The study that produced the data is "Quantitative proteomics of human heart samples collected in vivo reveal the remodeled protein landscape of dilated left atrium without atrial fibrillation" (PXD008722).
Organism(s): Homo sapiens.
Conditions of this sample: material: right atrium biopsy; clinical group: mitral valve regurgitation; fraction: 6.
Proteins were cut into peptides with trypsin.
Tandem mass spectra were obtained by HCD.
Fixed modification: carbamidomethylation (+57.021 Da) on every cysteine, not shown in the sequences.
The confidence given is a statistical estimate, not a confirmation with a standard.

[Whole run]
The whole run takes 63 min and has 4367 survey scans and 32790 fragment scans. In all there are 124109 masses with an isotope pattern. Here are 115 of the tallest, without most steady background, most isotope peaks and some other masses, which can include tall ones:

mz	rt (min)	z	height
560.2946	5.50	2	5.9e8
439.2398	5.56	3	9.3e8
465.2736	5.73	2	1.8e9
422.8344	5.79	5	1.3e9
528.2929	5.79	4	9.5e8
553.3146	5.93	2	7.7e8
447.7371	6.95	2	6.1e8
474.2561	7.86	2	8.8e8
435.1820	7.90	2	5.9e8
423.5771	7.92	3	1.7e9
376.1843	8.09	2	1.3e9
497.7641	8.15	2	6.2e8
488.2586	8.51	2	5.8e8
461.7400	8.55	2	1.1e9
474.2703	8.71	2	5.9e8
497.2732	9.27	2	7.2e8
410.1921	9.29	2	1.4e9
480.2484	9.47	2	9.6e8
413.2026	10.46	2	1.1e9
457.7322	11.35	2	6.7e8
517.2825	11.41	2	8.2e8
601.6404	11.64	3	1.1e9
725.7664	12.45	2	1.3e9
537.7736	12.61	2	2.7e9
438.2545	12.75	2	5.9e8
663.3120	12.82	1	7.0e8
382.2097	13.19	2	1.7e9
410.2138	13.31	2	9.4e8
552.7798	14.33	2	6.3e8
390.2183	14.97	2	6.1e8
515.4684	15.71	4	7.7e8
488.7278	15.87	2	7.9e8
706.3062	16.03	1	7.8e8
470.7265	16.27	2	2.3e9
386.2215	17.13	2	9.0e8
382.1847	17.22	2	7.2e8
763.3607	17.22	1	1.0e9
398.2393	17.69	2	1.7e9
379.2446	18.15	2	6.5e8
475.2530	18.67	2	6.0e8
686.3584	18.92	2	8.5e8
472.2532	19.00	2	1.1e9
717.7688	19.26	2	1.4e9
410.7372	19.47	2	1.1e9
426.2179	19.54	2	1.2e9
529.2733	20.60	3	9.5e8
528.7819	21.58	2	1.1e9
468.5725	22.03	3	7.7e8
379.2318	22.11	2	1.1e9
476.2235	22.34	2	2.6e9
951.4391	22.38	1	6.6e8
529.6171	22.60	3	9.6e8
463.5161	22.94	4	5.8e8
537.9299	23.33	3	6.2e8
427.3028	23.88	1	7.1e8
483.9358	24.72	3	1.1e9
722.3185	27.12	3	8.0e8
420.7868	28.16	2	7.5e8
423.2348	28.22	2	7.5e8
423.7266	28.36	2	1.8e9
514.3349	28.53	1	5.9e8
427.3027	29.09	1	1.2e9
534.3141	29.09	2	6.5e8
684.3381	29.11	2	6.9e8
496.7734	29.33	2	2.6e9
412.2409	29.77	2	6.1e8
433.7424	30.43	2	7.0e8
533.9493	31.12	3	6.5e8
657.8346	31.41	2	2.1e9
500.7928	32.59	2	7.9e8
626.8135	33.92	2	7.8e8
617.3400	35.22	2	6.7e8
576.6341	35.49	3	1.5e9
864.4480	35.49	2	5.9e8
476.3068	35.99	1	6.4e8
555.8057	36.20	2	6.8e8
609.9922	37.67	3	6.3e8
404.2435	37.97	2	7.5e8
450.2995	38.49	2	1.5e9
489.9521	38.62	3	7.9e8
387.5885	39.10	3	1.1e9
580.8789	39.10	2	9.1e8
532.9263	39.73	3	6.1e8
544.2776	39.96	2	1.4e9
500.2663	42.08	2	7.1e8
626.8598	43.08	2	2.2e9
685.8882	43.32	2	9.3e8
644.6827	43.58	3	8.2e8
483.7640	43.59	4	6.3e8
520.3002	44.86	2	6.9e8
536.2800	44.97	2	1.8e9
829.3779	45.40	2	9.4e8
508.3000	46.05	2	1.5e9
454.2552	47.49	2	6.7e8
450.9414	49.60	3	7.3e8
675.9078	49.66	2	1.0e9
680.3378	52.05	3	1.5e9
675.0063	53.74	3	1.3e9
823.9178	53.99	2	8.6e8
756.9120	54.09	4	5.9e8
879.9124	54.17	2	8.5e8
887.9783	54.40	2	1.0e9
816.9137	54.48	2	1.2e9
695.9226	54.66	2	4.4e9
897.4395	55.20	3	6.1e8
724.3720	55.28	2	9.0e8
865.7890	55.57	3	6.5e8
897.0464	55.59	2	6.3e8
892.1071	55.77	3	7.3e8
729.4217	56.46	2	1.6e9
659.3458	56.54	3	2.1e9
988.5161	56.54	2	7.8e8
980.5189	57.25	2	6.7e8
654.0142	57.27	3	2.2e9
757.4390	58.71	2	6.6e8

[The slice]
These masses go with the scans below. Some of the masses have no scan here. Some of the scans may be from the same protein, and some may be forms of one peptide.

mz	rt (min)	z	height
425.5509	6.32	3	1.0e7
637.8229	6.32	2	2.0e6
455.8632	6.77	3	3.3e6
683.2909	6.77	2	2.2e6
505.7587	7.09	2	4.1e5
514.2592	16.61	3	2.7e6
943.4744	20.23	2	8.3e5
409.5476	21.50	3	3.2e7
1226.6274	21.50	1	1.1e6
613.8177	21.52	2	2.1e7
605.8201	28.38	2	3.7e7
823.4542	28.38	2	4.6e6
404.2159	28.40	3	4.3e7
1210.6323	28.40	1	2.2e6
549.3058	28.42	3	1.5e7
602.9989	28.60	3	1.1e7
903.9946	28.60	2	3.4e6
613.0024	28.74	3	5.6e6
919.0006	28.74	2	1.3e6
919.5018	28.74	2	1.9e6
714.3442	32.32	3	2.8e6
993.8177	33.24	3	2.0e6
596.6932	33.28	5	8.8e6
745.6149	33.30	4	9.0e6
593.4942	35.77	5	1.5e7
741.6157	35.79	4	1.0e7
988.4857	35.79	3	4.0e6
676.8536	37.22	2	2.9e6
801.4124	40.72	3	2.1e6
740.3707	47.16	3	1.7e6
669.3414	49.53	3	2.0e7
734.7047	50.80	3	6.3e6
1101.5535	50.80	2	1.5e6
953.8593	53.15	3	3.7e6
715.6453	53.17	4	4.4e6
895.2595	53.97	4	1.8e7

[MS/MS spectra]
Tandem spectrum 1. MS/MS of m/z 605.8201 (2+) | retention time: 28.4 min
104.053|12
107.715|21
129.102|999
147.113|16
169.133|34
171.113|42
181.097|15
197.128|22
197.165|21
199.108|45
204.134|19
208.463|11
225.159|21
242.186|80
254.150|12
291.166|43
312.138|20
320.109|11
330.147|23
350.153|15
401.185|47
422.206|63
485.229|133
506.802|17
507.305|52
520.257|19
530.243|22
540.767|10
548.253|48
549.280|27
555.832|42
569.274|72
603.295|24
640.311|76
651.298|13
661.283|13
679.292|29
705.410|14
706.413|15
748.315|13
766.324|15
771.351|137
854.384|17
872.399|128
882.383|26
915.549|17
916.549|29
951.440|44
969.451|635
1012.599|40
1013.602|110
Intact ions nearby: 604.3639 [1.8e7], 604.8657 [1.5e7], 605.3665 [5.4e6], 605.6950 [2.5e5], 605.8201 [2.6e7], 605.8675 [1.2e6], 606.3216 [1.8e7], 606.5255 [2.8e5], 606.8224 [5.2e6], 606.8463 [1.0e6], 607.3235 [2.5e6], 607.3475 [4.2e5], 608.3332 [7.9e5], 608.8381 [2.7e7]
Peak assignments:
mz,ion
104.053,imm(M)
129.102,y1-H2O+
147.113,y1+
171.113,PT-CO internal
181.097,PT-H2O internal
199.108,PT internal
204.134,y2+
225.159,b2-NH3+
242.186,b2+
291.166,y3+
312.138,PTM-H2O internal
330.147,PTM internal
350.153,MAF internal
401.185,PTMA internal
422.206,y4+
485.229,y9++
540.767,y10-NH3++
548.253,PTMAF internal
549.280,y10++
569.274,y5+
640.311,y6+
679.292,PTMAFM internal
771.351,y7+
854.384,y8-H2O+
872.399,y8+
951.440,y9-H2O+
969.451,y9+
Leading candidate: LKPTMAFMSGK
Confidence: near certain, 99%
Competing matches: n/a
Source protein: Hydroxysteroid dehydrogenase-like protein 2 (HSDL2, Q6YN16)

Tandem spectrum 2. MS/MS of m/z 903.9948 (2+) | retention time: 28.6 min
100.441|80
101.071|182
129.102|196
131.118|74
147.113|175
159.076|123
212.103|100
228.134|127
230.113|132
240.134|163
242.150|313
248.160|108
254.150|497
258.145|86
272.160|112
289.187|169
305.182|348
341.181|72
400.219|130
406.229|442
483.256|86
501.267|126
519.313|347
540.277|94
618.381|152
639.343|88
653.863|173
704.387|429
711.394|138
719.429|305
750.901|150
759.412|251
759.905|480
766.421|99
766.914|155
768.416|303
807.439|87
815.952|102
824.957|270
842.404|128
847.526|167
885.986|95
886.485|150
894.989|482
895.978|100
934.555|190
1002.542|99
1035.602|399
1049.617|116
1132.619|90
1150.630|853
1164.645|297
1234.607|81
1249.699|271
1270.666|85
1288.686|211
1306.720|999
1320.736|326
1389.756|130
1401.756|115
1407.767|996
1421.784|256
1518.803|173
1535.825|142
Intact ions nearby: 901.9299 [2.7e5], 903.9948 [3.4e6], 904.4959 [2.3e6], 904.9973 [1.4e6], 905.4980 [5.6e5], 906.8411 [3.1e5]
Peak assignments:
mz,ion
101.071,imm(Q)
129.102,y1-H2O+
147.113,y1+
159.076,b2+
212.103,QT-H2O internal
230.113,QT internal
240.134,TGV-H2O internal
242.150,IQ internal
248.160,y2+
254.150,b3-H2O+
258.145,TGV internal
272.160,b3+
305.182,y3+
400.219,b4+
406.229,y4+
483.256,b5-H2O+
501.267,b5+
519.313,y5+
540.277,b6-H2O+
618.381,y6+
639.343,b7-H2O+
653.863,y13++
704.387,y14++
719.429,y7+
759.412,y15-H2O++
759.905,y15-NH3++
768.416,y15++
815.952,y16-H2O++
824.957,y16++
847.526,y8+
894.989,parent-H2O++
934.555,y9+
1035.602,y10+
1132.619,y11-H2O+
1150.630,y11+
1249.699,y12+
1270.666,b13-H2O+
1306.720,y13+
1389.756,y14-H2O+
1401.756,b14+
1407.767,y14+
1518.803,y15-NH3+
1535.825,y15+
Leading candidate: GTIQTGVDTSKTVLTGTK
Confidence: near certain, 99%
Competing matches: n/a
Source protein: Perilipin-4 (PLIN4, Q96Q06)

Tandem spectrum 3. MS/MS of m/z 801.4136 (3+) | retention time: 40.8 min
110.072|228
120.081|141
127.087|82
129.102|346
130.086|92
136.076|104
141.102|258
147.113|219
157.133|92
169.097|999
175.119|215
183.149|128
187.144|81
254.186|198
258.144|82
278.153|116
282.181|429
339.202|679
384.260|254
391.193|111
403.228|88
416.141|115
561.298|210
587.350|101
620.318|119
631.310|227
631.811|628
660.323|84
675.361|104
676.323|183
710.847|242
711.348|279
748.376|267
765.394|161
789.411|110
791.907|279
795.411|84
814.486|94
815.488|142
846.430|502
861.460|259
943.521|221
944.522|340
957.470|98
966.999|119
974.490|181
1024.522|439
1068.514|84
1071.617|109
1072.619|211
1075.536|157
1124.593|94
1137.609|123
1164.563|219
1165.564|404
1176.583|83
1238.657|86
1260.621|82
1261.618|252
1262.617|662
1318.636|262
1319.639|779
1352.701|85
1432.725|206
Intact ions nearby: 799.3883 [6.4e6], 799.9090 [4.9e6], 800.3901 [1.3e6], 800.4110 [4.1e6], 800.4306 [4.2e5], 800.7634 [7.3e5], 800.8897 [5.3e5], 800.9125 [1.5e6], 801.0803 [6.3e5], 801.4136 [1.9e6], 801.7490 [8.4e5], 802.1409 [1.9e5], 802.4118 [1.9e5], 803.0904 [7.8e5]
Peak assignments:
mz,ion
120.081,imm(F)
136.076,imm(Y)
175.119,y1+
620.318,y5+
748.376,y6+
795.411,parent-H2O+++
861.460,y7+
957.470,b16++
1024.522,y8+
1137.609,y9+
1164.563,b10+
1238.657,y10+
1352.701,y11+
Leading candidate: FTISRDN[+0.9840]SKNTLYLQMNSLR
Confidence: toss-up, 60%
Competing matches: FTISRDNSKNTLYLQMNSLR selected as M+1 [long shot, 15%]; FTISRDNSKN[+0.9840]TLYLQMNSLR [long shot, 10%]
The extra dalton could be deamidation or an isotope peak.
Source protein: Immunoglobulin heavy variable 3-30-5 (IGHV3-30-5, P0DP03) (or a close relative)

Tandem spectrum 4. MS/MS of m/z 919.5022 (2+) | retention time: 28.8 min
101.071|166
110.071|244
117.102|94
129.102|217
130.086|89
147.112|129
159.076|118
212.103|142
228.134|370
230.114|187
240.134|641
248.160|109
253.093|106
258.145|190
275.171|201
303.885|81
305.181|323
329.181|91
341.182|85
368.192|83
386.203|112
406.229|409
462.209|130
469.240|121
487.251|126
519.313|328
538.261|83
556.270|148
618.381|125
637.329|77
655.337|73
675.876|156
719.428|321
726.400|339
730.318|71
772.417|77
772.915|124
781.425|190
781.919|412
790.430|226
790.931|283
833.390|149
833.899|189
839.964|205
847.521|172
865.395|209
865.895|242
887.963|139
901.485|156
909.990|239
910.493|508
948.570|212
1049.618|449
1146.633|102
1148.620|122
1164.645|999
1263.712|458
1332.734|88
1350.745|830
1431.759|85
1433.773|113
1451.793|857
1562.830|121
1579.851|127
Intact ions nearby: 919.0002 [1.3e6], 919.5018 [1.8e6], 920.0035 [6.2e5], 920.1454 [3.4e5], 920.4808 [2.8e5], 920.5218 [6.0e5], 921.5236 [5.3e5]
Peak assignments:
mz,ion
101.071,imm(Q)
129.102,y1-H2O+
130.086,y1-NH3+
147.112,y1+
159.076,b2+
212.103,QT-H2O internal
228.134,VQ internal
230.114,QT internal
240.134,b3-H2O+
248.160,y2+
258.145,b3+
305.181,y3+
329.181,TVQ internal
368.192,b4-H2O+
386.203,b4+
406.229,y4+
469.240,b5-H2O+
487.251,b5+
519.313,y5+
556.270,b6-H2O+
618.381,y6+
655.337,b7-H2O+
675.876,y13++
719.428,y7+
726.400,y14++
781.425,y15-H2O++
781.919,y15-NH3++
790.430,y15++
790.931,y15++ 13C
839.964,y16++
847.521,y8+
909.990,parent-H2O++
910.493,parent-NH3++
948.570,y9+
1049.618,y10+
1146.633,y11-H2O+
1164.645,y11+
1263.712,y12+
1332.734,y13-H2O+
1350.745,y13+
1431.759,b14+
1433.773,y14-H2O+
1451.793,y14+
1562.830,y15-NH3+
1579.851,y15+
Leading candidate: GTVQTSVDTTKTVLTGTK selected as M+1
Confidence: near certain, 99%
Competing matches: n/a
Source protein: Perilipin-4 (PLIN4, Q96Q06)

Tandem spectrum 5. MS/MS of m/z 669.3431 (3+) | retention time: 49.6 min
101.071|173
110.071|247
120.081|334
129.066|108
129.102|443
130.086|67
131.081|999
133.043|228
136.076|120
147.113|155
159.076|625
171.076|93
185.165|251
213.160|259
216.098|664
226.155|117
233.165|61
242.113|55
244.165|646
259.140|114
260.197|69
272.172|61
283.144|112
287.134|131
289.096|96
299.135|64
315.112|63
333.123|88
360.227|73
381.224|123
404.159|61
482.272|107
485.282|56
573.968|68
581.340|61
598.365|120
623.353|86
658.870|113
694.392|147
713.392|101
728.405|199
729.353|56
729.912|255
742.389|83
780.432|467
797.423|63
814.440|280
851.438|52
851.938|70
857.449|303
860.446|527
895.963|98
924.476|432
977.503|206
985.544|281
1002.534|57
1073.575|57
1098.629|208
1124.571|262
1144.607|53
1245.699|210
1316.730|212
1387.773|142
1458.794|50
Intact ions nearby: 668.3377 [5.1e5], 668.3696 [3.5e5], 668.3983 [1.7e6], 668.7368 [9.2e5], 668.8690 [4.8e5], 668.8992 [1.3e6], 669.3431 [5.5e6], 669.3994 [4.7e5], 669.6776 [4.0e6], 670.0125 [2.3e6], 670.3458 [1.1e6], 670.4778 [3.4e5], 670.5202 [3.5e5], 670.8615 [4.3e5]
Peak assignments:
mz,ion
101.071,AG-CO internal
110.071,imm(H)
120.081,imm(F)
129.066,AG internal
129.102,y1-H2O+
130.086,y1-NH3+
131.081,a2+
133.043,imm(C(cam))
147.113,y1+
159.076,b2+
216.098,b3+
226.155,y2-H2O+
244.165,y2+
259.140,a4+
287.134,b4+
289.096,GAC internal
315.112,ACT-H2O internal
333.123,ACT internal
381.224,y3+
404.159,ACTA internal
482.272,y4+
581.340,y5+
623.353,y10++
658.870,y11++
694.392,y12++
728.405,y6+
729.912,y13++
780.432,y14++
851.438,y15-H2O++
851.938,y15-NH3++
857.449,y7+
860.446,y15++
895.963,y16++
924.476,y17++
985.544,y8+
1098.629,y9+
1245.699,y10+
1316.730,y11+
1387.773,y12+
Leading candidate: SAGACTAAAFLKEFVTHPK
Confidence: near certain, 99%
Competing matches: n/a
Source protein: Cytosol aminopeptidase (LAP3, P28838)

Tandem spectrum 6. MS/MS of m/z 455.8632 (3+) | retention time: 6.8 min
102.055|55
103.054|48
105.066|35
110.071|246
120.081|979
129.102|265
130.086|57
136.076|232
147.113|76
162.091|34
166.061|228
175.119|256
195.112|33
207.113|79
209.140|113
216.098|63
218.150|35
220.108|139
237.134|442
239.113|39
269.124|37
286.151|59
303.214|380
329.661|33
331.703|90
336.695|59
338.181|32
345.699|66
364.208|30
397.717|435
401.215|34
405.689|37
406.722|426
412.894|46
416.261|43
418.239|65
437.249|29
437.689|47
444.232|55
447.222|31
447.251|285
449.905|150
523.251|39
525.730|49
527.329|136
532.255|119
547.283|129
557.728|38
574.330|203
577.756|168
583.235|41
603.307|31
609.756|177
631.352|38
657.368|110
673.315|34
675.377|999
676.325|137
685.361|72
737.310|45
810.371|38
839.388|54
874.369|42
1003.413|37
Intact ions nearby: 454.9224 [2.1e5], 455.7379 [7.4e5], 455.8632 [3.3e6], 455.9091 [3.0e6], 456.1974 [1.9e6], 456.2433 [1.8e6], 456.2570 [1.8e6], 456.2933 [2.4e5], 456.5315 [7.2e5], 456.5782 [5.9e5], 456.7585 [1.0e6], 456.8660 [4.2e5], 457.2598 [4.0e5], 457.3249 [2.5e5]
Peak assignments:
mz,ion
102.055,imm(E)
110.071,imm(H)
120.081,imm(F)
129.102,y1-H2O+
130.086,y1-NH3+
147.113,y1+
207.113,a2+
218.150,y2+
405.689,y7-CH4SO++
437.689,y7++
557.728,y9-NH3++
577.756,y10-CH4SO++
609.756,y10++
673.315,y6-CH4SO+
737.310,y6+
810.371,y7-CH4SO+
874.369,y7+
1003.413,y8+
Leading candidate: FSQEHEEM[+15.9949]NAK
Confidence: near certain, 99%
Competing matches: n/a
Source protein: Filamin-A-interacting protein 1 (FILIP1, Q7Z7B0)

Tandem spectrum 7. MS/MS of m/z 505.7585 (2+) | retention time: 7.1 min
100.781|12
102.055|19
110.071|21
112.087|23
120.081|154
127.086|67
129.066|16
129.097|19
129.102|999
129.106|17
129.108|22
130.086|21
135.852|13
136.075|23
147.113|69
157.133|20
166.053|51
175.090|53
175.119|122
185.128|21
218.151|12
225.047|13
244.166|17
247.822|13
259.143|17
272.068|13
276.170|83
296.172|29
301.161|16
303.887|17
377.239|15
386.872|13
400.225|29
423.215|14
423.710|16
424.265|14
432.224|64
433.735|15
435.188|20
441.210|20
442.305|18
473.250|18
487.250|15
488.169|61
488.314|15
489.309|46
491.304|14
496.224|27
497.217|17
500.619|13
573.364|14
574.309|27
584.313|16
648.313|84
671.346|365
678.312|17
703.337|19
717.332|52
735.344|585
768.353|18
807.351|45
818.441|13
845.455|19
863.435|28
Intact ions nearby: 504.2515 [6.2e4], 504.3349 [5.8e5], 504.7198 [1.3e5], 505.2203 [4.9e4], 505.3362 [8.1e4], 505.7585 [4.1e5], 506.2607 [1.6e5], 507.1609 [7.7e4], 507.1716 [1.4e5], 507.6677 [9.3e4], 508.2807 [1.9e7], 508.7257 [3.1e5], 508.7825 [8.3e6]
Peak assignments:
mz,ion
102.055,y1-CH4SO+
112.087,imm(R-NH3)
120.081,imm(F)
166.053,y1+
259.143,b2-NH3+
276.170,b2+
301.161,SGR internal
400.225,y8-CH4SO++
423.215,y8-H2O++
423.710,y8-NH3++
432.224,y8++
435.188,y4+
584.313,y6-CH4SO+
648.313,y6+
671.346,y7-CH4SO+
717.332,y7-H2O+
735.344,y7+
845.455,b8+
863.435,y8+
Leading candidate: FKSGRPTAM[+15.9949]
Confidence: likely, 70%
Competing matches: n/a
Source protein: LIM domain only protein 7 (LMO7, Q8WWI1), if the peptide is right

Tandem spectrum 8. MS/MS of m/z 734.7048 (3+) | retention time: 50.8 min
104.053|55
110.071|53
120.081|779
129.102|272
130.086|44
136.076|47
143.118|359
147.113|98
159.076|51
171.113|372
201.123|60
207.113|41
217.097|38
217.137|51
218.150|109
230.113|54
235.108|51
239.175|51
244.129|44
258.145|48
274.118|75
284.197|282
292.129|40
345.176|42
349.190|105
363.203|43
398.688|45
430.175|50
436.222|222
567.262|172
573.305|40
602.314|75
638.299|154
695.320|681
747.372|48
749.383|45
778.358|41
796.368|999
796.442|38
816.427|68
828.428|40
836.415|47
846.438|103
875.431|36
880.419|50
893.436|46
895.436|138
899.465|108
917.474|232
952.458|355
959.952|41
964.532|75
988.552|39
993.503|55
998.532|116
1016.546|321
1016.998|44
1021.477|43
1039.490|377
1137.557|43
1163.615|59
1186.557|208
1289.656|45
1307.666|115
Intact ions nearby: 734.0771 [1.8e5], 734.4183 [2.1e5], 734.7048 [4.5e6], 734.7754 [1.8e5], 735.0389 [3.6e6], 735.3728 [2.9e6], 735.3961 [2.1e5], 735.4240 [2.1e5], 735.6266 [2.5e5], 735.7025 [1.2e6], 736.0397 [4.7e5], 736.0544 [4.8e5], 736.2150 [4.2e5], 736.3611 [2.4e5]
Peak assignments:
mz,ion
104.053,imm(M)
120.081,imm(F)
129.102,y1-H2O+
130.086,y1-NH3+
143.118,a2+
147.113,y1+
159.076,GT internal
171.113,b2+
201.123,y2-NH3+
207.113,FS-CO internal
217.097,FS-H2O internal
218.150,y2+
230.113,TGA internal
235.108,FS internal
244.129,KD internal
258.145,GVT internal
274.118,FSG-H2O internal
284.197,b3+
292.129,FSG internal
345.176,TKD internal
349.190,y3+
398.688,y8++
436.222,y4+
567.262,y5+
573.305,b6+
638.299,y6+
695.320,y7+
778.358,y8-H2O+
796.368,y8+
816.427,b8+
875.431,b18-NH3++
895.436,y9+
899.465,b9-H2O+
917.474,b9+
952.458,y10+
959.952,y19++
988.552,a10+
998.532,b10-H2O+
1016.546,b10+
1021.477,y11-H2O+
1039.490,y11+
1163.615,b11+
1186.557,y12+
1289.656,b13-H2O+
1307.666,b13+
Leading candidate: AVLMGTKDTVFSGVTGAMSMAK
Confidence: near certain, 99%
Competing matches: n/a
Source protein: Perilipin-4 (PLIN4, Q96Q06)

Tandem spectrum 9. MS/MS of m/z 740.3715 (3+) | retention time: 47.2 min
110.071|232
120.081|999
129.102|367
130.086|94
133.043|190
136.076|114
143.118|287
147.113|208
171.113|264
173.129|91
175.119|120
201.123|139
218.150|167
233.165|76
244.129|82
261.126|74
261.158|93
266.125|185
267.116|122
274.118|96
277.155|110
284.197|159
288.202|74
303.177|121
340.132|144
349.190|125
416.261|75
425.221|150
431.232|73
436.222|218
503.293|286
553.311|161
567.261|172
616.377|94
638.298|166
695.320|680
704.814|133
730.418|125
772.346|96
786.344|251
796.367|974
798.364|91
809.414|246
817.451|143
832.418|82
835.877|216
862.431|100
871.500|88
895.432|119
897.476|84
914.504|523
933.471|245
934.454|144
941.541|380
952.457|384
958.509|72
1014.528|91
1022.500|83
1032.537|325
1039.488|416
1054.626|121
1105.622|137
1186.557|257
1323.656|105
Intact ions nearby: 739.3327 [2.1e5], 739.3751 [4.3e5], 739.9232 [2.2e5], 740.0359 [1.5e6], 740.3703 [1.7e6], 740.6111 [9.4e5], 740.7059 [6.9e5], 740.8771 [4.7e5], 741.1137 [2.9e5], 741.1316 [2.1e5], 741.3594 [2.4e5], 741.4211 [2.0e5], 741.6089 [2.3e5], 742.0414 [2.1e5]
Peak assignments:
mz,ion
120.081,imm(F)
129.102,y1-H2O+
130.086,y1-NH3+
143.118,a2+
147.113,y1+
171.113,b2+
201.123,y2-NH3+
218.150,y2+
244.129,KD internal
261.126,LM[+15.9949] internal
284.197,b3+
349.190,y3+
431.232,b4+
436.222,y4+
567.261,y5+
638.298,y6+
695.320,y7+
796.367,y8+
832.418,b8+
895.432,y9+
933.471,b9+
934.454,y10-H2O+
952.457,y10+
1014.528,b10-H2O+
1032.537,b10+
1039.488,y11+
1186.557,y12+
1323.656,b13+
Leading candidate: AVLM[+15.9949]GTKDTVFSGVTGAMSMAK selected as M+1
Confidence: near certain, 99%
Competing matches: n/a
Source protein: Perilipin-4 (PLIN4, Q96Q06)

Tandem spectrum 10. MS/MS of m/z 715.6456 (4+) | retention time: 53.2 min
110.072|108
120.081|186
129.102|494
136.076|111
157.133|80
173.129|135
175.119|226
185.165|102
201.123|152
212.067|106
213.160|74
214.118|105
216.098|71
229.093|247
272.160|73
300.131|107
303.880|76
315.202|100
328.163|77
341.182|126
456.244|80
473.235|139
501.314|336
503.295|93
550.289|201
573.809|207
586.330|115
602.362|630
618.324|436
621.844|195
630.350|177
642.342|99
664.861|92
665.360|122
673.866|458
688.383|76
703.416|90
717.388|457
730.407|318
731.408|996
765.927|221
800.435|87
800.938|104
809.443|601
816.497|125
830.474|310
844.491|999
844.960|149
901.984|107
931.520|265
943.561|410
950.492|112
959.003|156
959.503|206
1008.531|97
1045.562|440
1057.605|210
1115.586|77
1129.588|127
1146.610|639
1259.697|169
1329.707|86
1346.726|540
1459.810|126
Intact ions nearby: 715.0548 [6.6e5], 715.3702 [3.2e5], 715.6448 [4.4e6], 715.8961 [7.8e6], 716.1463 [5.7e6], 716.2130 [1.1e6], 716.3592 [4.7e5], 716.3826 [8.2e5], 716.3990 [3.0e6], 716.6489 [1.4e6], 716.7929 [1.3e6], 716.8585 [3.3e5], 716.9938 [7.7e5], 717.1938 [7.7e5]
Peak assignments:
mz,ion
120.081,imm(F)
173.129,IS-CO internal
175.119,y1+
185.165,LV-CO internal
201.123,IS internal
213.160,LV internal
214.118,VN internal
216.098,TN internal
229.093,NN internal
272.160,SAI internal
300.131,NNA internal
328.163,VNN internal
501.314,y4+
503.295,b5+
573.809,y10++
586.330,b11++
602.362,y5+
618.324,b6+
621.844,b12++
630.350,y11++
664.861,y12-H2O++
665.360,b13++
673.866,y12++
703.416,a7+
717.388,y6+
730.407,y13++
731.408,b7+
765.927,y14++
800.435,y15-H2O++
800.938,b16++
809.443,y15++
816.497,a8+
830.474,y7+
844.491,b8+
844.960,y16++
901.984,y17++
931.520,y8+
943.561,b9+
950.492,y18-NH3++
959.003,y18++
959.503,y18++ 13C
1008.531,y19++
1045.562,y9+
1057.605,b10+
1146.610,y10+
1259.697,y11+
1329.707,b13+
1346.726,y12+
1459.810,y13+
Leading candidate: KFGGIDILVNNASAISLTNTLDTPTKR
Confidence: near certain, 99%
Competing matches: n/a
Source protein: Hydroxysteroid dehydrogenase-like protein 2 (HSDL2, Q6YN16)

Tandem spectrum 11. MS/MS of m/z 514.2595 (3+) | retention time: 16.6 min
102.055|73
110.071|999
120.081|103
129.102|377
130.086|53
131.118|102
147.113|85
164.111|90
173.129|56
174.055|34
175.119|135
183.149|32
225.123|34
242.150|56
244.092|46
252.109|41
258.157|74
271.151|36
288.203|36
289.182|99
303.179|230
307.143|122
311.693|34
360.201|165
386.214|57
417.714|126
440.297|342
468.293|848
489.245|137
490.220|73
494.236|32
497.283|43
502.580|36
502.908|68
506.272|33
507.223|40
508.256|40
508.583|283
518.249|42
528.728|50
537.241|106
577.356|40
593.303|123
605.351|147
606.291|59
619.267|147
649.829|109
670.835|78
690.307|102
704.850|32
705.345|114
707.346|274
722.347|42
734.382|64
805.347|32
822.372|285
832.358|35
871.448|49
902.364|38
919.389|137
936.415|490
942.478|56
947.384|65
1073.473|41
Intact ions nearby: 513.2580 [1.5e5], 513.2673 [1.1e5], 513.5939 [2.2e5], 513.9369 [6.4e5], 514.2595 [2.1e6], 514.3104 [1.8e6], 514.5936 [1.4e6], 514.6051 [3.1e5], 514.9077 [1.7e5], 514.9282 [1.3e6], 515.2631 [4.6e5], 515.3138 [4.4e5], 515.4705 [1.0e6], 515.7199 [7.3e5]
Peak assignments:
mz,ion
110.071,imm(H)
175.119,y1+
252.109,HN internal
258.157,b2+
288.203,y2+
303.179,b5++
360.201,b6++
417.714,b7++
440.297,a4+
468.293,b4+
489.245,y3-NH3+
506.272,y3+
508.256,parent-H2O+++
508.583,parent-NH3+++
518.249,b9++
528.728,y8-NH3++
537.241,y8++
577.356,a5+
593.303,y4+
605.351,b5+
707.346,y5+
805.347,y6-NH3+
822.372,y6+
919.389,y7-NH3+
936.415,y7+
1073.473,y8+
Leading candidate: RTPLHNDNSW[+31.9898]IR
Confidence: very likely, 90%
Competing matches: n/a
Source protein: LIM domain only protein 7 (LMO7, Q8WWI1)

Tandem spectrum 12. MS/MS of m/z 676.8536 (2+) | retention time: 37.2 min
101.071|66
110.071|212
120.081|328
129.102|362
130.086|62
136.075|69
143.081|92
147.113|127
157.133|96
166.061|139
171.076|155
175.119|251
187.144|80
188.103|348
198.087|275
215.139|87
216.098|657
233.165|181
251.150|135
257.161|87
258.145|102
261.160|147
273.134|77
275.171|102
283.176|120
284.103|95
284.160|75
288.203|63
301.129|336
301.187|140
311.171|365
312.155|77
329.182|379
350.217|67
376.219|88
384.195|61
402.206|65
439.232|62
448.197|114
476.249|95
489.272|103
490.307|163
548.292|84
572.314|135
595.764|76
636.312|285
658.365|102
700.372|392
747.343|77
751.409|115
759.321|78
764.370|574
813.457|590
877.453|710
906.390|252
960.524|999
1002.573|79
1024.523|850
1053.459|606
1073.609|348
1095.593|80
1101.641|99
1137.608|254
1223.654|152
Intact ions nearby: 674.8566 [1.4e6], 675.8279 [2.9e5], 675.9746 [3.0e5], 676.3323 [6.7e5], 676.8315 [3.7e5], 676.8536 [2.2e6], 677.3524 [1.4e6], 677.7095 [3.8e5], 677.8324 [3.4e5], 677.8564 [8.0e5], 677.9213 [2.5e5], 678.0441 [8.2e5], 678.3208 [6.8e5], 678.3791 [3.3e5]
Peak assignments:
mz,ion
101.071,imm(Q)
136.075,imm(Y)
175.119,y1+
188.103,a2+
198.087,b2-H2O+
216.098,b2+
288.203,y2+
301.187,a3+
311.171,b3-H2O+
312.155,b3-NH3+
329.182,b3+
1024.523,y8+
1137.608,y9+
Leading candidate: NTLYLQMNSLR
Confidence: near certain, 98%
Competing matches: n/a
Source protein: Immunoglobulin heavy variable 3-30-5 (IGHV3-30-5, P0DP03) (or a close relative)
Looks chimeric with: YHFFYGCGFR/2 at m/z 677.30, with b2+ 301.129, b3+ 448.197, y6+ 759.321, y7+ 906.390, y8+ 1053.459

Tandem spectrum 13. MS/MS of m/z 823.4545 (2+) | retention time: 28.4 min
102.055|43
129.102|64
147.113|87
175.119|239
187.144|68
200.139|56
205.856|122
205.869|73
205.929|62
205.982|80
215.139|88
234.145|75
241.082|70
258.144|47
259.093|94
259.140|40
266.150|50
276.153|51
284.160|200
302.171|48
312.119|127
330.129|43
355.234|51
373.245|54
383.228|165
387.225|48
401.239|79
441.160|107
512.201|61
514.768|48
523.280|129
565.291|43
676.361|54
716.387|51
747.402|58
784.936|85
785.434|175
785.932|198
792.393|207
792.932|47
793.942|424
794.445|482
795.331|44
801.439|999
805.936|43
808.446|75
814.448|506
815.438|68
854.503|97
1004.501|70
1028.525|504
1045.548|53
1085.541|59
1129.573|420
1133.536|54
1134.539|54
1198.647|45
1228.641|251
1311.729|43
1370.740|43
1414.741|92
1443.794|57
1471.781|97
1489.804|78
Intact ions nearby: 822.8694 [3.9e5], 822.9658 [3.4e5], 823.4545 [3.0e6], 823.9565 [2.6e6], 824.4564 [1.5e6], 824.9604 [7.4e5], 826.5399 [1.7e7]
Peak assignments:
mz,ion
175.119,y1+
187.144,a2+
215.139,b2+
259.140,y2-NH3+
284.160,b3-H2O+
302.171,b3+
373.245,a4+
383.228,b4-H2O+
387.225,TSVV internal
401.239,b4+
514.768,y9-NH3++
523.280,y9++
565.291,y10-NH3++
716.387,y13++
792.393,y7+
814.448,parent-H2O++
854.503,b8+
1028.525,y9-NH3+
1045.548,y9+
1129.573,y10-NH3+
1228.641,y11-NH3+
1370.740,b13+
1414.741,y13-NH3+
1443.794,a14+
1471.781,b14+
Leading candidate: LTSVVTPRPFGSQTR
Confidence: near certain, 99%
Competing matches: n/a
Source protein: LIM domain only protein 7 (LMO7, Q8WWI1)

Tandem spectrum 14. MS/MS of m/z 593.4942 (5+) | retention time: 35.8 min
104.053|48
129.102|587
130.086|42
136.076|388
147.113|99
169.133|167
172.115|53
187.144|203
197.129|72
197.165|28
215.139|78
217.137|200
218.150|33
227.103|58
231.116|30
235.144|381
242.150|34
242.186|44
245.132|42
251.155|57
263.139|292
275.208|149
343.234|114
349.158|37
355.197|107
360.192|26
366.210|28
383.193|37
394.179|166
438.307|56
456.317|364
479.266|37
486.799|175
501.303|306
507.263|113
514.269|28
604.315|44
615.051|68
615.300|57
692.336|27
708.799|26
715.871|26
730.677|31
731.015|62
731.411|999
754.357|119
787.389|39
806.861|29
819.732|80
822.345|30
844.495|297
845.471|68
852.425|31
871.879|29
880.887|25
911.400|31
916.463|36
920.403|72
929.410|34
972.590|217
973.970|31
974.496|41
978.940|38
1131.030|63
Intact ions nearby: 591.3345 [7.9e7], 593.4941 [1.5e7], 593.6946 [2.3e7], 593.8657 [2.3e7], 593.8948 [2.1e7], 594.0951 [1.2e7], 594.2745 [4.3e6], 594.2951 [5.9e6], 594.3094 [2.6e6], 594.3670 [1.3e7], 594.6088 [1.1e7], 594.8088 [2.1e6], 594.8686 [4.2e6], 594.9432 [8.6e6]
Peak assignments:
mz,ion
104.053,imm(M)
129.102,y1-H2O+
130.086,y1-NH3+
136.076,imm(Y)
147.113,y1+
235.144,a2+
242.150,y4-H2O++
251.155,y4++
263.139,b2+
275.208,y2+
355.197,PEK internal
383.193,PVAD internal
394.179,b3+
479.266,a4+
501.303,y4+
507.263,b4+
604.315,b5+
692.336,y17+++
715.871,y12++
730.677,y18+++
731.015,y18+++ 13C
754.357,y19+++
819.732,y21+++
845.471,y8+
852.425,y14++
916.463,y15++
973.970,y16++
1131.030,y19++
Leading candidate: YVMLPVADQDQCIRHYEGSTVPEKK
Confidence: near certain, 99%
Competing matches: n/a
Source protein: Haptoglobin (HP, P00738)
Looks chimeric with: TLKIPAMTIAK/2 at m/z 593.87, with b2+ 215.139, y2+ 218.150, b3+ 343.234, b4+ 456.317, y7+ 731.411, y8+ 844.495, y9+ 972.590

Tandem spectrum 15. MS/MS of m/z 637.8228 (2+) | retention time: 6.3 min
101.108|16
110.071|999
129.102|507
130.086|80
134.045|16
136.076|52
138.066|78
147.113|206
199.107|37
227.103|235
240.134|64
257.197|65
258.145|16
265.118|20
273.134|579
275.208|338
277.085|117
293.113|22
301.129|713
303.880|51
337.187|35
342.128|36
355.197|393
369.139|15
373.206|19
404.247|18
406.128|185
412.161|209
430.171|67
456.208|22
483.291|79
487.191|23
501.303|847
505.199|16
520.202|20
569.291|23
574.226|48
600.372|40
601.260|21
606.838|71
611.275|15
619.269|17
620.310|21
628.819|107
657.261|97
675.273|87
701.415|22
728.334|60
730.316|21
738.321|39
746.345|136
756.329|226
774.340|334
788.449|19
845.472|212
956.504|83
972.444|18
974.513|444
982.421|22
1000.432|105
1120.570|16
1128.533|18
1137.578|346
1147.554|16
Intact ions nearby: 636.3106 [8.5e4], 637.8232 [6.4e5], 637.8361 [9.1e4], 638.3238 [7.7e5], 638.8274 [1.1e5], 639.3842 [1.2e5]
Against scan 14, the neutral mass is about 1688.80 Da lighter. Recurring here: that scan's y1+, y2+, y4+ and y8+.
Peak assignments:
mz,ion
101.108,imm(K)
110.071,imm(H)
129.102,y1-H2O+
130.086,y1-NH3+
136.076,imm(Y)
147.113,y1+
199.107,PE-CO internal
227.103,PE internal
240.134,EK-H2O internal
257.197,y2-H2O+
258.145,EK internal
265.118,YE-CO internal
273.134,a2+
275.208,y2+
293.113,YE internal
301.129,b2+
337.187,PEK-H2O internal
355.197,PEK internal
404.247,y3+
412.161,b3-H2O+
430.171,b3+
483.291,y4-H2O+
487.191,b4+
501.303,y4+
569.291,y10++
574.226,b5+
600.372,y5+
628.819,parent-H2O++
657.261,b6-H2O+
675.273,b6+
701.415,y6+
746.345,a7+
756.329,b7-H2O+
774.340,b7+
788.449,y7+
845.472,y8+
956.504,y9-H2O+
972.444,a9+
974.513,y9+
982.421,b9-H2O+
1000.432,b9+
1128.533,b10+
1137.578,y10+
Leading candidate: HYEGSTVPEKK
Confidence: near certain, 99%
Competing matches: n/a
Source protein: Haptoglobin (HP, P00738)

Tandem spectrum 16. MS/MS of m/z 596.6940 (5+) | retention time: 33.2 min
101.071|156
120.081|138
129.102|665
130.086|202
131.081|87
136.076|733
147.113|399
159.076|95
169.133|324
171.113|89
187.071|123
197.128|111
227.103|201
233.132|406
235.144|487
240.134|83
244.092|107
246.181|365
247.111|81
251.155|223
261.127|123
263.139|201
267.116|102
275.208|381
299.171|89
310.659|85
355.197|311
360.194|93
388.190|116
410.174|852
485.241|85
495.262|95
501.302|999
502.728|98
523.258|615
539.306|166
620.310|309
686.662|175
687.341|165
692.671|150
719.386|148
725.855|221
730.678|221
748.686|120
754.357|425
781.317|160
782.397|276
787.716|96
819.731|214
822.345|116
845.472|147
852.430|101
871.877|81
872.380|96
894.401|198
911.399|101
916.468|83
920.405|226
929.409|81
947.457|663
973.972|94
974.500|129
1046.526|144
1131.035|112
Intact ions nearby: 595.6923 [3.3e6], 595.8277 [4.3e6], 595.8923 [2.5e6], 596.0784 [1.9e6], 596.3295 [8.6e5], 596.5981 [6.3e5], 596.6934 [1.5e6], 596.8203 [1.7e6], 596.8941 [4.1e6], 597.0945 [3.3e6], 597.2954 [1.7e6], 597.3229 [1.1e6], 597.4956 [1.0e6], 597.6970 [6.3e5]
Against scan 14, this peptide measures about 16.00 Da heavier. Recurring here: scan 14's y8+, y14++, y15++, y16++, y18+++, y19++, y19+++ and y21+++. Moved by the same mass: that scan's b3+ to 410.174, b4+ to 523.258, b5+ to 620.310.
Peak assignments:
mz,ion
101.071,imm(Q)
129.102,y1-H2O+
130.086,y1-NH3+
136.076,imm(Y)
147.113,y1+
159.076,AD-CO internal
169.133,PV-CO internal
171.113,VA internal
187.071,AD internal
197.128,PV internal
227.103,PE internal
233.132,M[+15.9949]L-CO internal
235.144,a2+
244.092,DQ internal
247.111,VM[+15.9949] internal
251.155,y4++
261.127,M[+15.9949]L internal
263.139,b2+
275.208,y2+
355.197,PEK internal
360.194,VM[+15.9949]L internal
410.174,b3+
495.262,a4+
501.302,y4+
523.258,b4+
620.310,b5+
730.678,y18+++
754.357,y19+++
819.731,y21+++
845.472,y8+
852.430,y14++
916.468,y15++
973.972,y16++
1131.035,y19++
Leading candidate: YVM[+15.9949]LPVADQDQCIRHYEGSTVPEKK
Confidence: near certain, 99%
Competing matches: n/a
Source protein: Haptoglobin (HP, P00738)

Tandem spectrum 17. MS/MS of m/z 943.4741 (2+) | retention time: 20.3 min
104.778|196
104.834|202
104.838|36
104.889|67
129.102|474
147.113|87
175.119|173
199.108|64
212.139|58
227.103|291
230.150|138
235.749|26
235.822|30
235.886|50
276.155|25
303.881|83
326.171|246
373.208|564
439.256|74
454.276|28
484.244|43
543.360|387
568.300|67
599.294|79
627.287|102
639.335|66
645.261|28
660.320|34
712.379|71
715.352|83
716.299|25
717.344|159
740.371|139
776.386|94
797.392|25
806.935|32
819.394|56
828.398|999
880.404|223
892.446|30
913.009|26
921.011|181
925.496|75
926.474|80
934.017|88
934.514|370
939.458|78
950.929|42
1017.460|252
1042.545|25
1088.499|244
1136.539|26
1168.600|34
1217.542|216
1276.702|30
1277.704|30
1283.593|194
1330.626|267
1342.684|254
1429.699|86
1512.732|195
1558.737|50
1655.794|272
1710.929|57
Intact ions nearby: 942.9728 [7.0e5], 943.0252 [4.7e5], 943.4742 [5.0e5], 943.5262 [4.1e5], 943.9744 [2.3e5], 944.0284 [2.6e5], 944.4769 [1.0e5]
Peak assignments:
mz,ion
129.102,y1-H2O+
147.113,y1+
199.108,PE-CO internal
212.139,b2-H2O+
227.103,PE internal
230.150,b2+
276.155,y2+
326.171,PEV internal
373.208,y3+
439.256,PEVL internal
484.244,y4-H2O+
568.300,PEVLE internal
639.335,PEVLEA internal
660.320,y6+
715.352,y13++
717.344,y7+
819.394,y15-H2O++
828.398,y15++
880.404,y8+
892.446,y16++
1017.460,y9+
1088.499,y10+
1168.600,b10+
1217.542,y11+
1330.626,y12+
1429.699,y13+
1512.732,b14+
1558.737,y14+
1655.794,y15+
Leading candidate: TKPEVLEAHYGSAEPEK selected as M+1
Confidence: near certain, 99%
Competing matches: n/a
Source protein: Filamin-A-interacting protein 1 (FILIP1, Q7Z7B0)

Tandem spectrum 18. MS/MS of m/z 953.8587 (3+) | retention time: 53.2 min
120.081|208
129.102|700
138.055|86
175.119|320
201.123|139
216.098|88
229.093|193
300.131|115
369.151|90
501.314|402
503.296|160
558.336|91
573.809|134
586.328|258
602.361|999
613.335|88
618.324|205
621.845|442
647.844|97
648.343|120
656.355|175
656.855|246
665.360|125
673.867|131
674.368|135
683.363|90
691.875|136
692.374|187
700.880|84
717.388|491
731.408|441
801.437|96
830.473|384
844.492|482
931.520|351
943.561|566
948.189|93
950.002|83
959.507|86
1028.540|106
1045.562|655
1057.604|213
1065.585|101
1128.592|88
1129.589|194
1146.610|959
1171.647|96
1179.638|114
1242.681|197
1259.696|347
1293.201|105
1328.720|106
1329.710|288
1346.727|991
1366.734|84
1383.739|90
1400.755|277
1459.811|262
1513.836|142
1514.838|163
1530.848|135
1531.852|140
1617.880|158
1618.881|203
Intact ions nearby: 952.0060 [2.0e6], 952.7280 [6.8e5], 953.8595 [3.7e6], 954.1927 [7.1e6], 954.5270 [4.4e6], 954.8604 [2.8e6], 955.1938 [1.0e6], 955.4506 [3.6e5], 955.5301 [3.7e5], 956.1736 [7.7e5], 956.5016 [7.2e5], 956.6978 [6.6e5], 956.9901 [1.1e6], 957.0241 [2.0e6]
The same neutral mass as scan 10, at another charge and at about the same time. The peaks in common include that scan's y8+, y9+, y10+, y10++, y11+, y12+, y12++ and y13+.
Peak assignments:
mz,ion
120.081,imm(F)
175.119,y1+
201.123,IS internal
216.098,TN internal
229.093,NN internal
300.131,NNA internal
501.314,y4+
503.296,b5+
573.809,y10++
586.328,b11++
602.361,y5+
613.335,b12-NH3++
618.324,b6+
621.845,b12++
656.355,b13-H2O++
656.855,b13-NH3++
665.360,b13++
673.867,y12++
674.368,y12++ 13C
691.875,b14-H2O++
692.374,b14-H2O++ 13C
700.880,b14++
717.388,y6+
731.408,b7+
830.473,y7+
844.492,b8+
931.520,y8+
943.561,b9+
948.189,parent-NH3+++
950.002,y18-H2O++
1028.540,y9-NH3+
1045.562,y9+
1057.604,b10+
1128.592,y10-H2O+
1146.610,y10+
1171.647,b11+
1242.681,b12+
1259.696,y11+
1328.720,y12-H2O+
1329.710,b13+
1346.727,y12+
1400.755,b14+
1459.811,y13+
1513.836,b15+
1514.838,b15+ 13C
1530.848,y14+
1531.852,y14+ 13C
1617.880,y15+
1618.881,y15+ 13C
Leading candidate: KFGGIDILVNNASAISLTNTLDTPTKR
Confidence: near certain, 99%
Competing matches: n/a
Source protein: Hydroxysteroid dehydrogenase-like protein 2 (HSDL2, Q6YN16)

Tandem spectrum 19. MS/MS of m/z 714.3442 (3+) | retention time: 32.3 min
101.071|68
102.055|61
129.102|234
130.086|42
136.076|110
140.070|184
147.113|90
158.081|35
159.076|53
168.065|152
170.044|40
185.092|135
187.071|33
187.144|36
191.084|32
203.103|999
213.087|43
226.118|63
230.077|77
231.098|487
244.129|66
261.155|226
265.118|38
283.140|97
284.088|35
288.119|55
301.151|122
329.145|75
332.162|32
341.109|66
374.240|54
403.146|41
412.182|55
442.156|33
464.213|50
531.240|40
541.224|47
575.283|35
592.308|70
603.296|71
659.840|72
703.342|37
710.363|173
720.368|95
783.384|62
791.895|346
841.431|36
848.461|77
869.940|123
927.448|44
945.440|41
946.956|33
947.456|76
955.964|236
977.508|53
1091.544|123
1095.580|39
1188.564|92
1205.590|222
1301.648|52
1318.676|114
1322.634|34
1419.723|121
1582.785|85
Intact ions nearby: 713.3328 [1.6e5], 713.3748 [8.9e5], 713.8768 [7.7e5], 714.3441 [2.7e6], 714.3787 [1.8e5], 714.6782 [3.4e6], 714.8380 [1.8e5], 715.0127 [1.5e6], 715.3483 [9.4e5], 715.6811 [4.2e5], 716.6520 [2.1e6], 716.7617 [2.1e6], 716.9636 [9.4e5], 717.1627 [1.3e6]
Peak assignments:
mz,ion
101.071,imm(Q)
102.055,imm(E)
129.102,y1-H2O+
130.086,y1-NH3+
136.076,imm(Y)
147.113,y1+
159.076,EG-CO internal
187.071,EG internal
203.103,a2+
213.087,b2-H2O+
230.077,GDG internal
231.098,b2+
244.129,y2-NH3+
261.155,y2+
265.118,YT internal
288.119,b3+
329.145,GDGV internal
332.162,W[+31.9898]I internal
374.240,y3+
403.146,b4+
442.156,b5-H2O+
541.224,b6-H2O+
575.283,y4-NH3+
592.308,y4+
603.296,y9++
659.840,y10++
703.342,y5-NH3+
710.363,y11++
720.368,y5+
783.384,y12-NH3++
791.895,y12++
841.431,y13++
848.461,y6+
869.940,y14++
927.448,y15++
946.956,y16-H2O++
947.456,y16-NH3++
955.964,y16++
977.508,y7+
1091.544,y8+
1188.564,y9-NH3+
1205.590,y9+
1301.648,y10-NH3+
1318.676,y10+
1419.723,y11+
1582.785,y12+
Leading candidate: TEGDGVYTLNNEKQW[+31.9898]INK
Confidence: very likely, 90%
Competing matches: n/a
Source protein: Haptoglobin (HP, P00738)

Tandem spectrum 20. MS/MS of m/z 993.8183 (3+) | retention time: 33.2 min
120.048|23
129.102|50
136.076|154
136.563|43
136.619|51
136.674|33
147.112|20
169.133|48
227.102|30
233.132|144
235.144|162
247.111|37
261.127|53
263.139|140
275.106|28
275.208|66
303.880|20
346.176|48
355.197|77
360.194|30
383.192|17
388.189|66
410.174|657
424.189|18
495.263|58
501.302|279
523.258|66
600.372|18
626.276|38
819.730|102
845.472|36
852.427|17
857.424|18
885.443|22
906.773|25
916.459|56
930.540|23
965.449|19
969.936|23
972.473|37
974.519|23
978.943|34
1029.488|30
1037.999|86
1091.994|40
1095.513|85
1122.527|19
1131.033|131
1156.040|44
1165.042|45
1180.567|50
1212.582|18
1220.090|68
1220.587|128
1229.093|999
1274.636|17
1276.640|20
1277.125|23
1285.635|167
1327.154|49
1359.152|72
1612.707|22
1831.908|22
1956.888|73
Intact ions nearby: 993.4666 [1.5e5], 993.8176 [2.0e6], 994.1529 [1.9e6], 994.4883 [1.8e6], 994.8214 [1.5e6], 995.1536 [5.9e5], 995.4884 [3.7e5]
Same neutral mass as scan 16, at another charge and at about the same time. The peaks in common include scan 16's b4+, y1+, y2+, y4+, y8+, y14++, y15++ and y19++.
Peak assignments:
mz,ion
129.102,y1-H2O+
136.076,imm(Y)
147.112,y1+
227.102,PE internal
233.132,M[+15.9949]L-CO internal
235.144,a2+
247.111,VM[+15.9949] internal
261.127,M[+15.9949]L internal
263.139,b2+
275.208,y2+
346.176,b3-CH4SO+
355.197,PEK internal
360.194,VM[+15.9949]L internal
383.192,PVAD internal
410.174,b3+
495.263,a4+
501.302,y4+
523.258,b4+
600.372,y5+
626.276,PVADQD internal
845.472,y8+
852.427,y14++
857.424,y22+++
916.459,y15++
974.519,y9+
1029.488,y17-NH3++
1037.999,y17++
1095.513,y18++
1122.527,y19-NH3++
1131.033,y19++
1180.567,y20++
1212.582,b11-CH4SO+
1220.090,y21-H2O++
1220.587,y21-NH3++
1229.093,y21++
1274.636,y11+
1276.640,y22-H2O++
1277.125,y22-NH3++
1285.635,y22++
1327.154,y23-CH4SO++
1359.152,y23++
1831.908,y15+
Leading candidate: YVM[+15.9949]LPVADQDQCIRHYEGSTVPEKK
Confidence: near certain, 99%
Competing matches: n/a
Source protein: Haptoglobin (HP, P00738)

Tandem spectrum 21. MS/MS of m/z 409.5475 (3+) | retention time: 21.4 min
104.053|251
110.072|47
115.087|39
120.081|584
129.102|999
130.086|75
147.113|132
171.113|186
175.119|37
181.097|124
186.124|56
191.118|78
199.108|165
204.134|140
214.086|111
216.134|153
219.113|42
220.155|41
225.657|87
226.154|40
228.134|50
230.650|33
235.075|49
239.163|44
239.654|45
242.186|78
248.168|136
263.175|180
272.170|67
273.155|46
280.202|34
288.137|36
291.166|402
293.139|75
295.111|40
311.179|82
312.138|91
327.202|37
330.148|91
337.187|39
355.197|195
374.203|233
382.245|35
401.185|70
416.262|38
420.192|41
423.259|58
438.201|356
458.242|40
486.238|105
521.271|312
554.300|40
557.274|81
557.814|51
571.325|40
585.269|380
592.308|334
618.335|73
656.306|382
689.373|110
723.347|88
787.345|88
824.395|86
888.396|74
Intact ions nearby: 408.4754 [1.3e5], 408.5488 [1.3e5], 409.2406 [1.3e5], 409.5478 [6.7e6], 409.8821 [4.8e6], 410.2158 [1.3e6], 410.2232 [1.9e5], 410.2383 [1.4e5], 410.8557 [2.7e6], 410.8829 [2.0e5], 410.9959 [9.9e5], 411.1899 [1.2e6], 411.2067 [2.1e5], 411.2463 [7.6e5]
Relative to scan 1, this peptide measures about 16.00 Da heavier. Shared peaks include scan 1's b2+, y1+, y2+ and y3+. Moved by the same mass: that scan's y4+ to 438.201, y5+ to 585.269, y6+ to 656.306, y7+ to 787.345, y8+ to 888.396.
Peak assignments:
mz,ion
104.053,imm(M)
120.081,imm(F)
129.102,y1-H2O+
130.086,y1-NH3+
147.113,y1+
186.124,y2-H2O+
204.134,y2+
242.186,b2+
273.155,y3-H2O+
291.166,y3+
293.139,y5++
312.138,PTM-H2O internal
327.202,KPT internal
330.148,PTM internal
374.203,y4-CH4SO+
401.185,PTMA internal
420.192,y4-H2O+
423.259,b4-NH3+
438.201,y4+
458.242,KPTM internal
521.271,y5-CH4SO+
554.300,b5-NH3+
557.274,y10++
571.325,b5+
585.269,y5+
592.308,y6-CH4SO+
656.306,y6+
723.347,y7-CH4SO+
787.345,y7+
824.395,y8-CH4SO+
888.396,y8+
Leading candidate: LKPTMAFM[+15.9949]SGK
Confidence: near certain, 99%
Competing matches: n/a
Source protein: Hydroxysteroid dehydrogenase-like protein 2 (HSDL2, Q6YN16)

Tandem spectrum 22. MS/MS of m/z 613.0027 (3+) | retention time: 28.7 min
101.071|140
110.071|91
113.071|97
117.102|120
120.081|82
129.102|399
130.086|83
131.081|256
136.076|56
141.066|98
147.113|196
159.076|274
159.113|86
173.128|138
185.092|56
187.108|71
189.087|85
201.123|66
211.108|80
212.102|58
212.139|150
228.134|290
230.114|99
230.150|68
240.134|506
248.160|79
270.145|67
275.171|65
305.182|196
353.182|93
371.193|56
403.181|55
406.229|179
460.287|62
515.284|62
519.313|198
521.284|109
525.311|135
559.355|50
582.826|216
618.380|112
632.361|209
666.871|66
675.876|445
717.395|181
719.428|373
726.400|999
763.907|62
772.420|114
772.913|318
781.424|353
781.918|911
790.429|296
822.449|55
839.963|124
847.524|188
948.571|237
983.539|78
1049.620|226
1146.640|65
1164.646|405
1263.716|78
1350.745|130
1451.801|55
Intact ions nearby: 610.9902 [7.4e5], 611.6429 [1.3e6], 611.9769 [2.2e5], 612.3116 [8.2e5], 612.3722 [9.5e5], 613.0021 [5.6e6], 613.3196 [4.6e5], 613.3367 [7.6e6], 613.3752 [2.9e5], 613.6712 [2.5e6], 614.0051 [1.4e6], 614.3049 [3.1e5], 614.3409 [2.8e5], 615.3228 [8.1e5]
Peak assignments:
mz,ion
101.071,imm(Q)
129.102,y1-H2O+
130.086,y1-NH3+
131.081,a2+
141.066,b2-H2O+
147.113,y1+
159.076,b2+
159.113,SV-CO internal
173.128,TV-CO internal
187.108,SV internal
189.087,TS internal
201.123,TV internal
212.102,QT-H2O internal
228.134,VQ internal
230.114,QT internal
230.150,a3+
240.134,b3-H2O+
248.160,y2+
305.182,y3+
403.181,TSVD internal
406.229,y4+
519.313,y5+
525.311,y10++
582.826,y11++
618.380,y6+
632.361,y12++
666.871,y13-H2O++
675.876,y13++
717.395,y14-H2O++
719.428,y7+
726.400,y14++
781.424,y15-H2O++
781.918,y15-NH3++
790.429,y15++
839.963,y16++
847.524,y8+
948.571,y9+
1049.620,y10+
1146.640,y11-H2O+
1164.646,y11+
1263.716,y12+
1350.745,y13+
1451.801,y14+
Leading candidate: GTVQTSVDTTKTVLTGTK
Confidence: near certain, 99%
Competing matches: n/a
Source protein: Perilipin-4 (PLIN4, Q96Q06)

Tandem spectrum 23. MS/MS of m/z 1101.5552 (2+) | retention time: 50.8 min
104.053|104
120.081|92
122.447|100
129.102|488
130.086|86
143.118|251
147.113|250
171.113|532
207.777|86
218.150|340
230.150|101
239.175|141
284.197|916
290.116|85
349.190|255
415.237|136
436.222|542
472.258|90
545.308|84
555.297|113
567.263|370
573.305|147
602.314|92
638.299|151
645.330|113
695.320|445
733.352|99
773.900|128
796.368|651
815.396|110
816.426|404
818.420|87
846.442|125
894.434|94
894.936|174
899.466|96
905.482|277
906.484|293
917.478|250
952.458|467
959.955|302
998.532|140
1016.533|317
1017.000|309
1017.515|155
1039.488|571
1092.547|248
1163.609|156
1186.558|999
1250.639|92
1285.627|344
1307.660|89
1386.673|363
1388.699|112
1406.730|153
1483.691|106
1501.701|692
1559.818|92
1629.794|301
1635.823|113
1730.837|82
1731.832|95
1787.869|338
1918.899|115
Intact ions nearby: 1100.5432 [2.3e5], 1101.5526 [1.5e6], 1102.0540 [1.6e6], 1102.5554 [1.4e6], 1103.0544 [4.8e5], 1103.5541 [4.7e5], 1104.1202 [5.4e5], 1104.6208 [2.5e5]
Same neutral mass as scan 8, at another charge and at about the same time. The peaks in common include scan 8's y5+, y6+, y7+, y8+, y10+, y11+, y12+ and y19++.
Peak assignments:
mz,ion
104.053,imm(M)
120.081,imm(F)
129.102,y1-H2O+
130.086,y1-NH3+
143.118,a2+
147.113,y1+
171.113,b2+
218.150,y2+
230.150,TK internal
284.197,b3+
290.116,MGT internal
349.190,y3+
415.237,b4+
436.222,y4+
472.258,b5+
545.308,a6+
555.297,b6-H2O+
567.263,y5+
573.305,b6+
638.299,y6+
645.330,b13-H2O++
695.320,y7+
773.900,b16-H2O++
796.368,y8+
815.396,y16++
816.426,b8+
818.420,b17++
894.434,y18++
894.936,y18++ 13C
899.466,b9-H2O+
917.478,b9+
952.458,y10+
959.955,y19++
998.532,b10-H2O+
1016.533,b10+
1039.488,y11+
1092.547,parent-H2O++
1163.609,b11+
1186.558,y12+
1250.639,b12+
1285.627,y13+
1307.660,b13+
1386.673,y14+
1406.730,b14+
1483.691,y15-H2O+
1501.701,y15+
1629.794,y16+
1730.837,y17+
1731.832,y17+ 13C
1787.869,y18+
1918.899,y19+
Leading candidate: AVLMGTKDTVFSGVTGAMSMAK
Confidence: near certain, 99%
Competing matches: n/a
Source protein: Perilipin-4 (PLIN4, Q96Q06)

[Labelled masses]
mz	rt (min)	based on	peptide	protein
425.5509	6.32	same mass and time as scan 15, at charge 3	HYEGSTVPEKK	HP
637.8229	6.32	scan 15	HYEGSTVPEKK	HP
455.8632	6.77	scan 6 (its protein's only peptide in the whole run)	FSQEHEEM[+15.9949]NAK	FILIP1 (rests on one peptide)
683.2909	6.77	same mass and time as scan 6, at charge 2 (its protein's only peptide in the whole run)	FSQEHEEM[+15.9949]NAK	FILIP1 (rests on one peptide)
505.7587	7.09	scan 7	FKSGRPTAM[+15.9949] (uncertain)	LMO7, if the peptide is right
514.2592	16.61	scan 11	RTPLHNDNSW[+31.9898]IR	LMO7
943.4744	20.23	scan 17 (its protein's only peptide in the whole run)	TKPEVLEAHYGSAEPEK selected as M+1	FILIP1 (rests on one peptide)
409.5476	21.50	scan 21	LKPTMAFM[+15.9949]SGK	HSDL2
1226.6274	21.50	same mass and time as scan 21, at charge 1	LKPTMAFM[+15.9949]SGK	HSDL2
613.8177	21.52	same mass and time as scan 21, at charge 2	LKPTMAFM[+15.9949]SGK	HSDL2
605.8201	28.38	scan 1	LKPTMAFMSGK	HSDL2
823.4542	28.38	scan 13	LTSVVTPRPFGSQTR	LMO7
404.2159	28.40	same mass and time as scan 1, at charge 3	LKPTMAFMSGK	HSDL2
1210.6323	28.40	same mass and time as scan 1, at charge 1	LKPTMAFMSGK	HSDL2
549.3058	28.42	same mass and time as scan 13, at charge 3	LTSVVTPRPFGSQTR	LMO7
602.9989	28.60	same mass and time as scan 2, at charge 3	GTIQTGVDTSKTVLTGTK	PLIN4
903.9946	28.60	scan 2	GTIQTGVDTSKTVLTGTK	PLIN4
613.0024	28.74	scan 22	GTVQTSVDTTKTVLTGTK	PLIN4
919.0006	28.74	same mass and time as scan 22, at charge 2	GTVQTSVDTTKTVLTGTK	PLIN4
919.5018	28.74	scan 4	GTVQTSVDTTKTVLTGTK selected as M+1	PLIN4
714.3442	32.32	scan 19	TEGDGVYTLNNEKQW[+31.9898]INK	HP
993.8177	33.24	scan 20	YVM[+15.9949]LPVADQDQCIRHYEGSTVPEKK	HP
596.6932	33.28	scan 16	YVM[+15.9949]LPVADQDQCIRHYEGSTVPEKK	HP
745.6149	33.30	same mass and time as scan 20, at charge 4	YVM[+15.9949]LPVADQDQCIRHYEGSTVPEKK	HP
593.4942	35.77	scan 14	YVMLPVADQDQCIRHYEGSTVPEKK	HP
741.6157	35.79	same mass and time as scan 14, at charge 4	YVMLPVADQDQCIRHYEGSTVPEKK	HP
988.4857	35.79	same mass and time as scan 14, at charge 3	YVMLPVADQDQCIRHYEGSTVPEKK	HP
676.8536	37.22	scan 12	NTLYLQMNSLR	IGHV3-30-5 (or a close relative)
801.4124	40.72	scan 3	FTISRDN[+0.9840]SKNTLYLQMNSLR (uncertain)	IGHV3-30-5 (or a close relative)
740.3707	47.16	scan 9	AVLM[+15.9949]GTKDTVFSGVTGAMSMAK selected as M+1	PLIN4
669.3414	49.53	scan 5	SAGACTAAAFLKEFVTHPK	LAP3
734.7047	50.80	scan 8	AVLMGTKDTVFSGVTGAMSMAK	PLIN4
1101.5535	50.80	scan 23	AVLMGTKDTVFSGVTGAMSMAK	PLIN4
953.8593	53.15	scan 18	KFGGIDILVNNASAISLTNTLDTPTKR	HSDL2
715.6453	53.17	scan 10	KFGGIDILVNNASAISLTNTLDTPTKR	HSDL2
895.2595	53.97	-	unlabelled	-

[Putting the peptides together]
- Scans 1, 10, 18 and 21: 2 peptides of Hydroxysteroid dehydrogenase-like protein 2 (HSDL2, Q6YN16). These scans cover residues 91-117 and 384-394 of its 418 residues.
- Scans 2, 4, 8, 9, 22 and 23: 3 peptides of Perilipin-4 (PLIN4, Q96Q06). These scans cover residues 284-301, 713-730 and 988-1009 of its 1371 residues.
- Scans 3 and 12: 2 peptides of Immunoglobulin heavy variable 3-30-5 (IGHV3-30-5, P0DP03). These scans cover residues 87-106 of its 117 residues. Each could also come from a close relative.
- Scans 6 and 17: 2 peptides of Filamin-A-interacting protein 1 (FILIP1, Q7Z7B0). These scans cover residues 106-122 and 310-320 of its 1213 residues.
- Scans 11 and 13: 2 peptides of LIM domain only protein 7 (LMO7, Q8WWI1). These scans cover residues 908-922 and 1477-1488 of its 1683 residues. Scan 7 may belong here too.
- Scans 14, 15, 16, 19 and 20: 3 peptides of Haptoglobin (HP, P00738). These scans cover residues 119-136 and 298-322 of its 406 residues.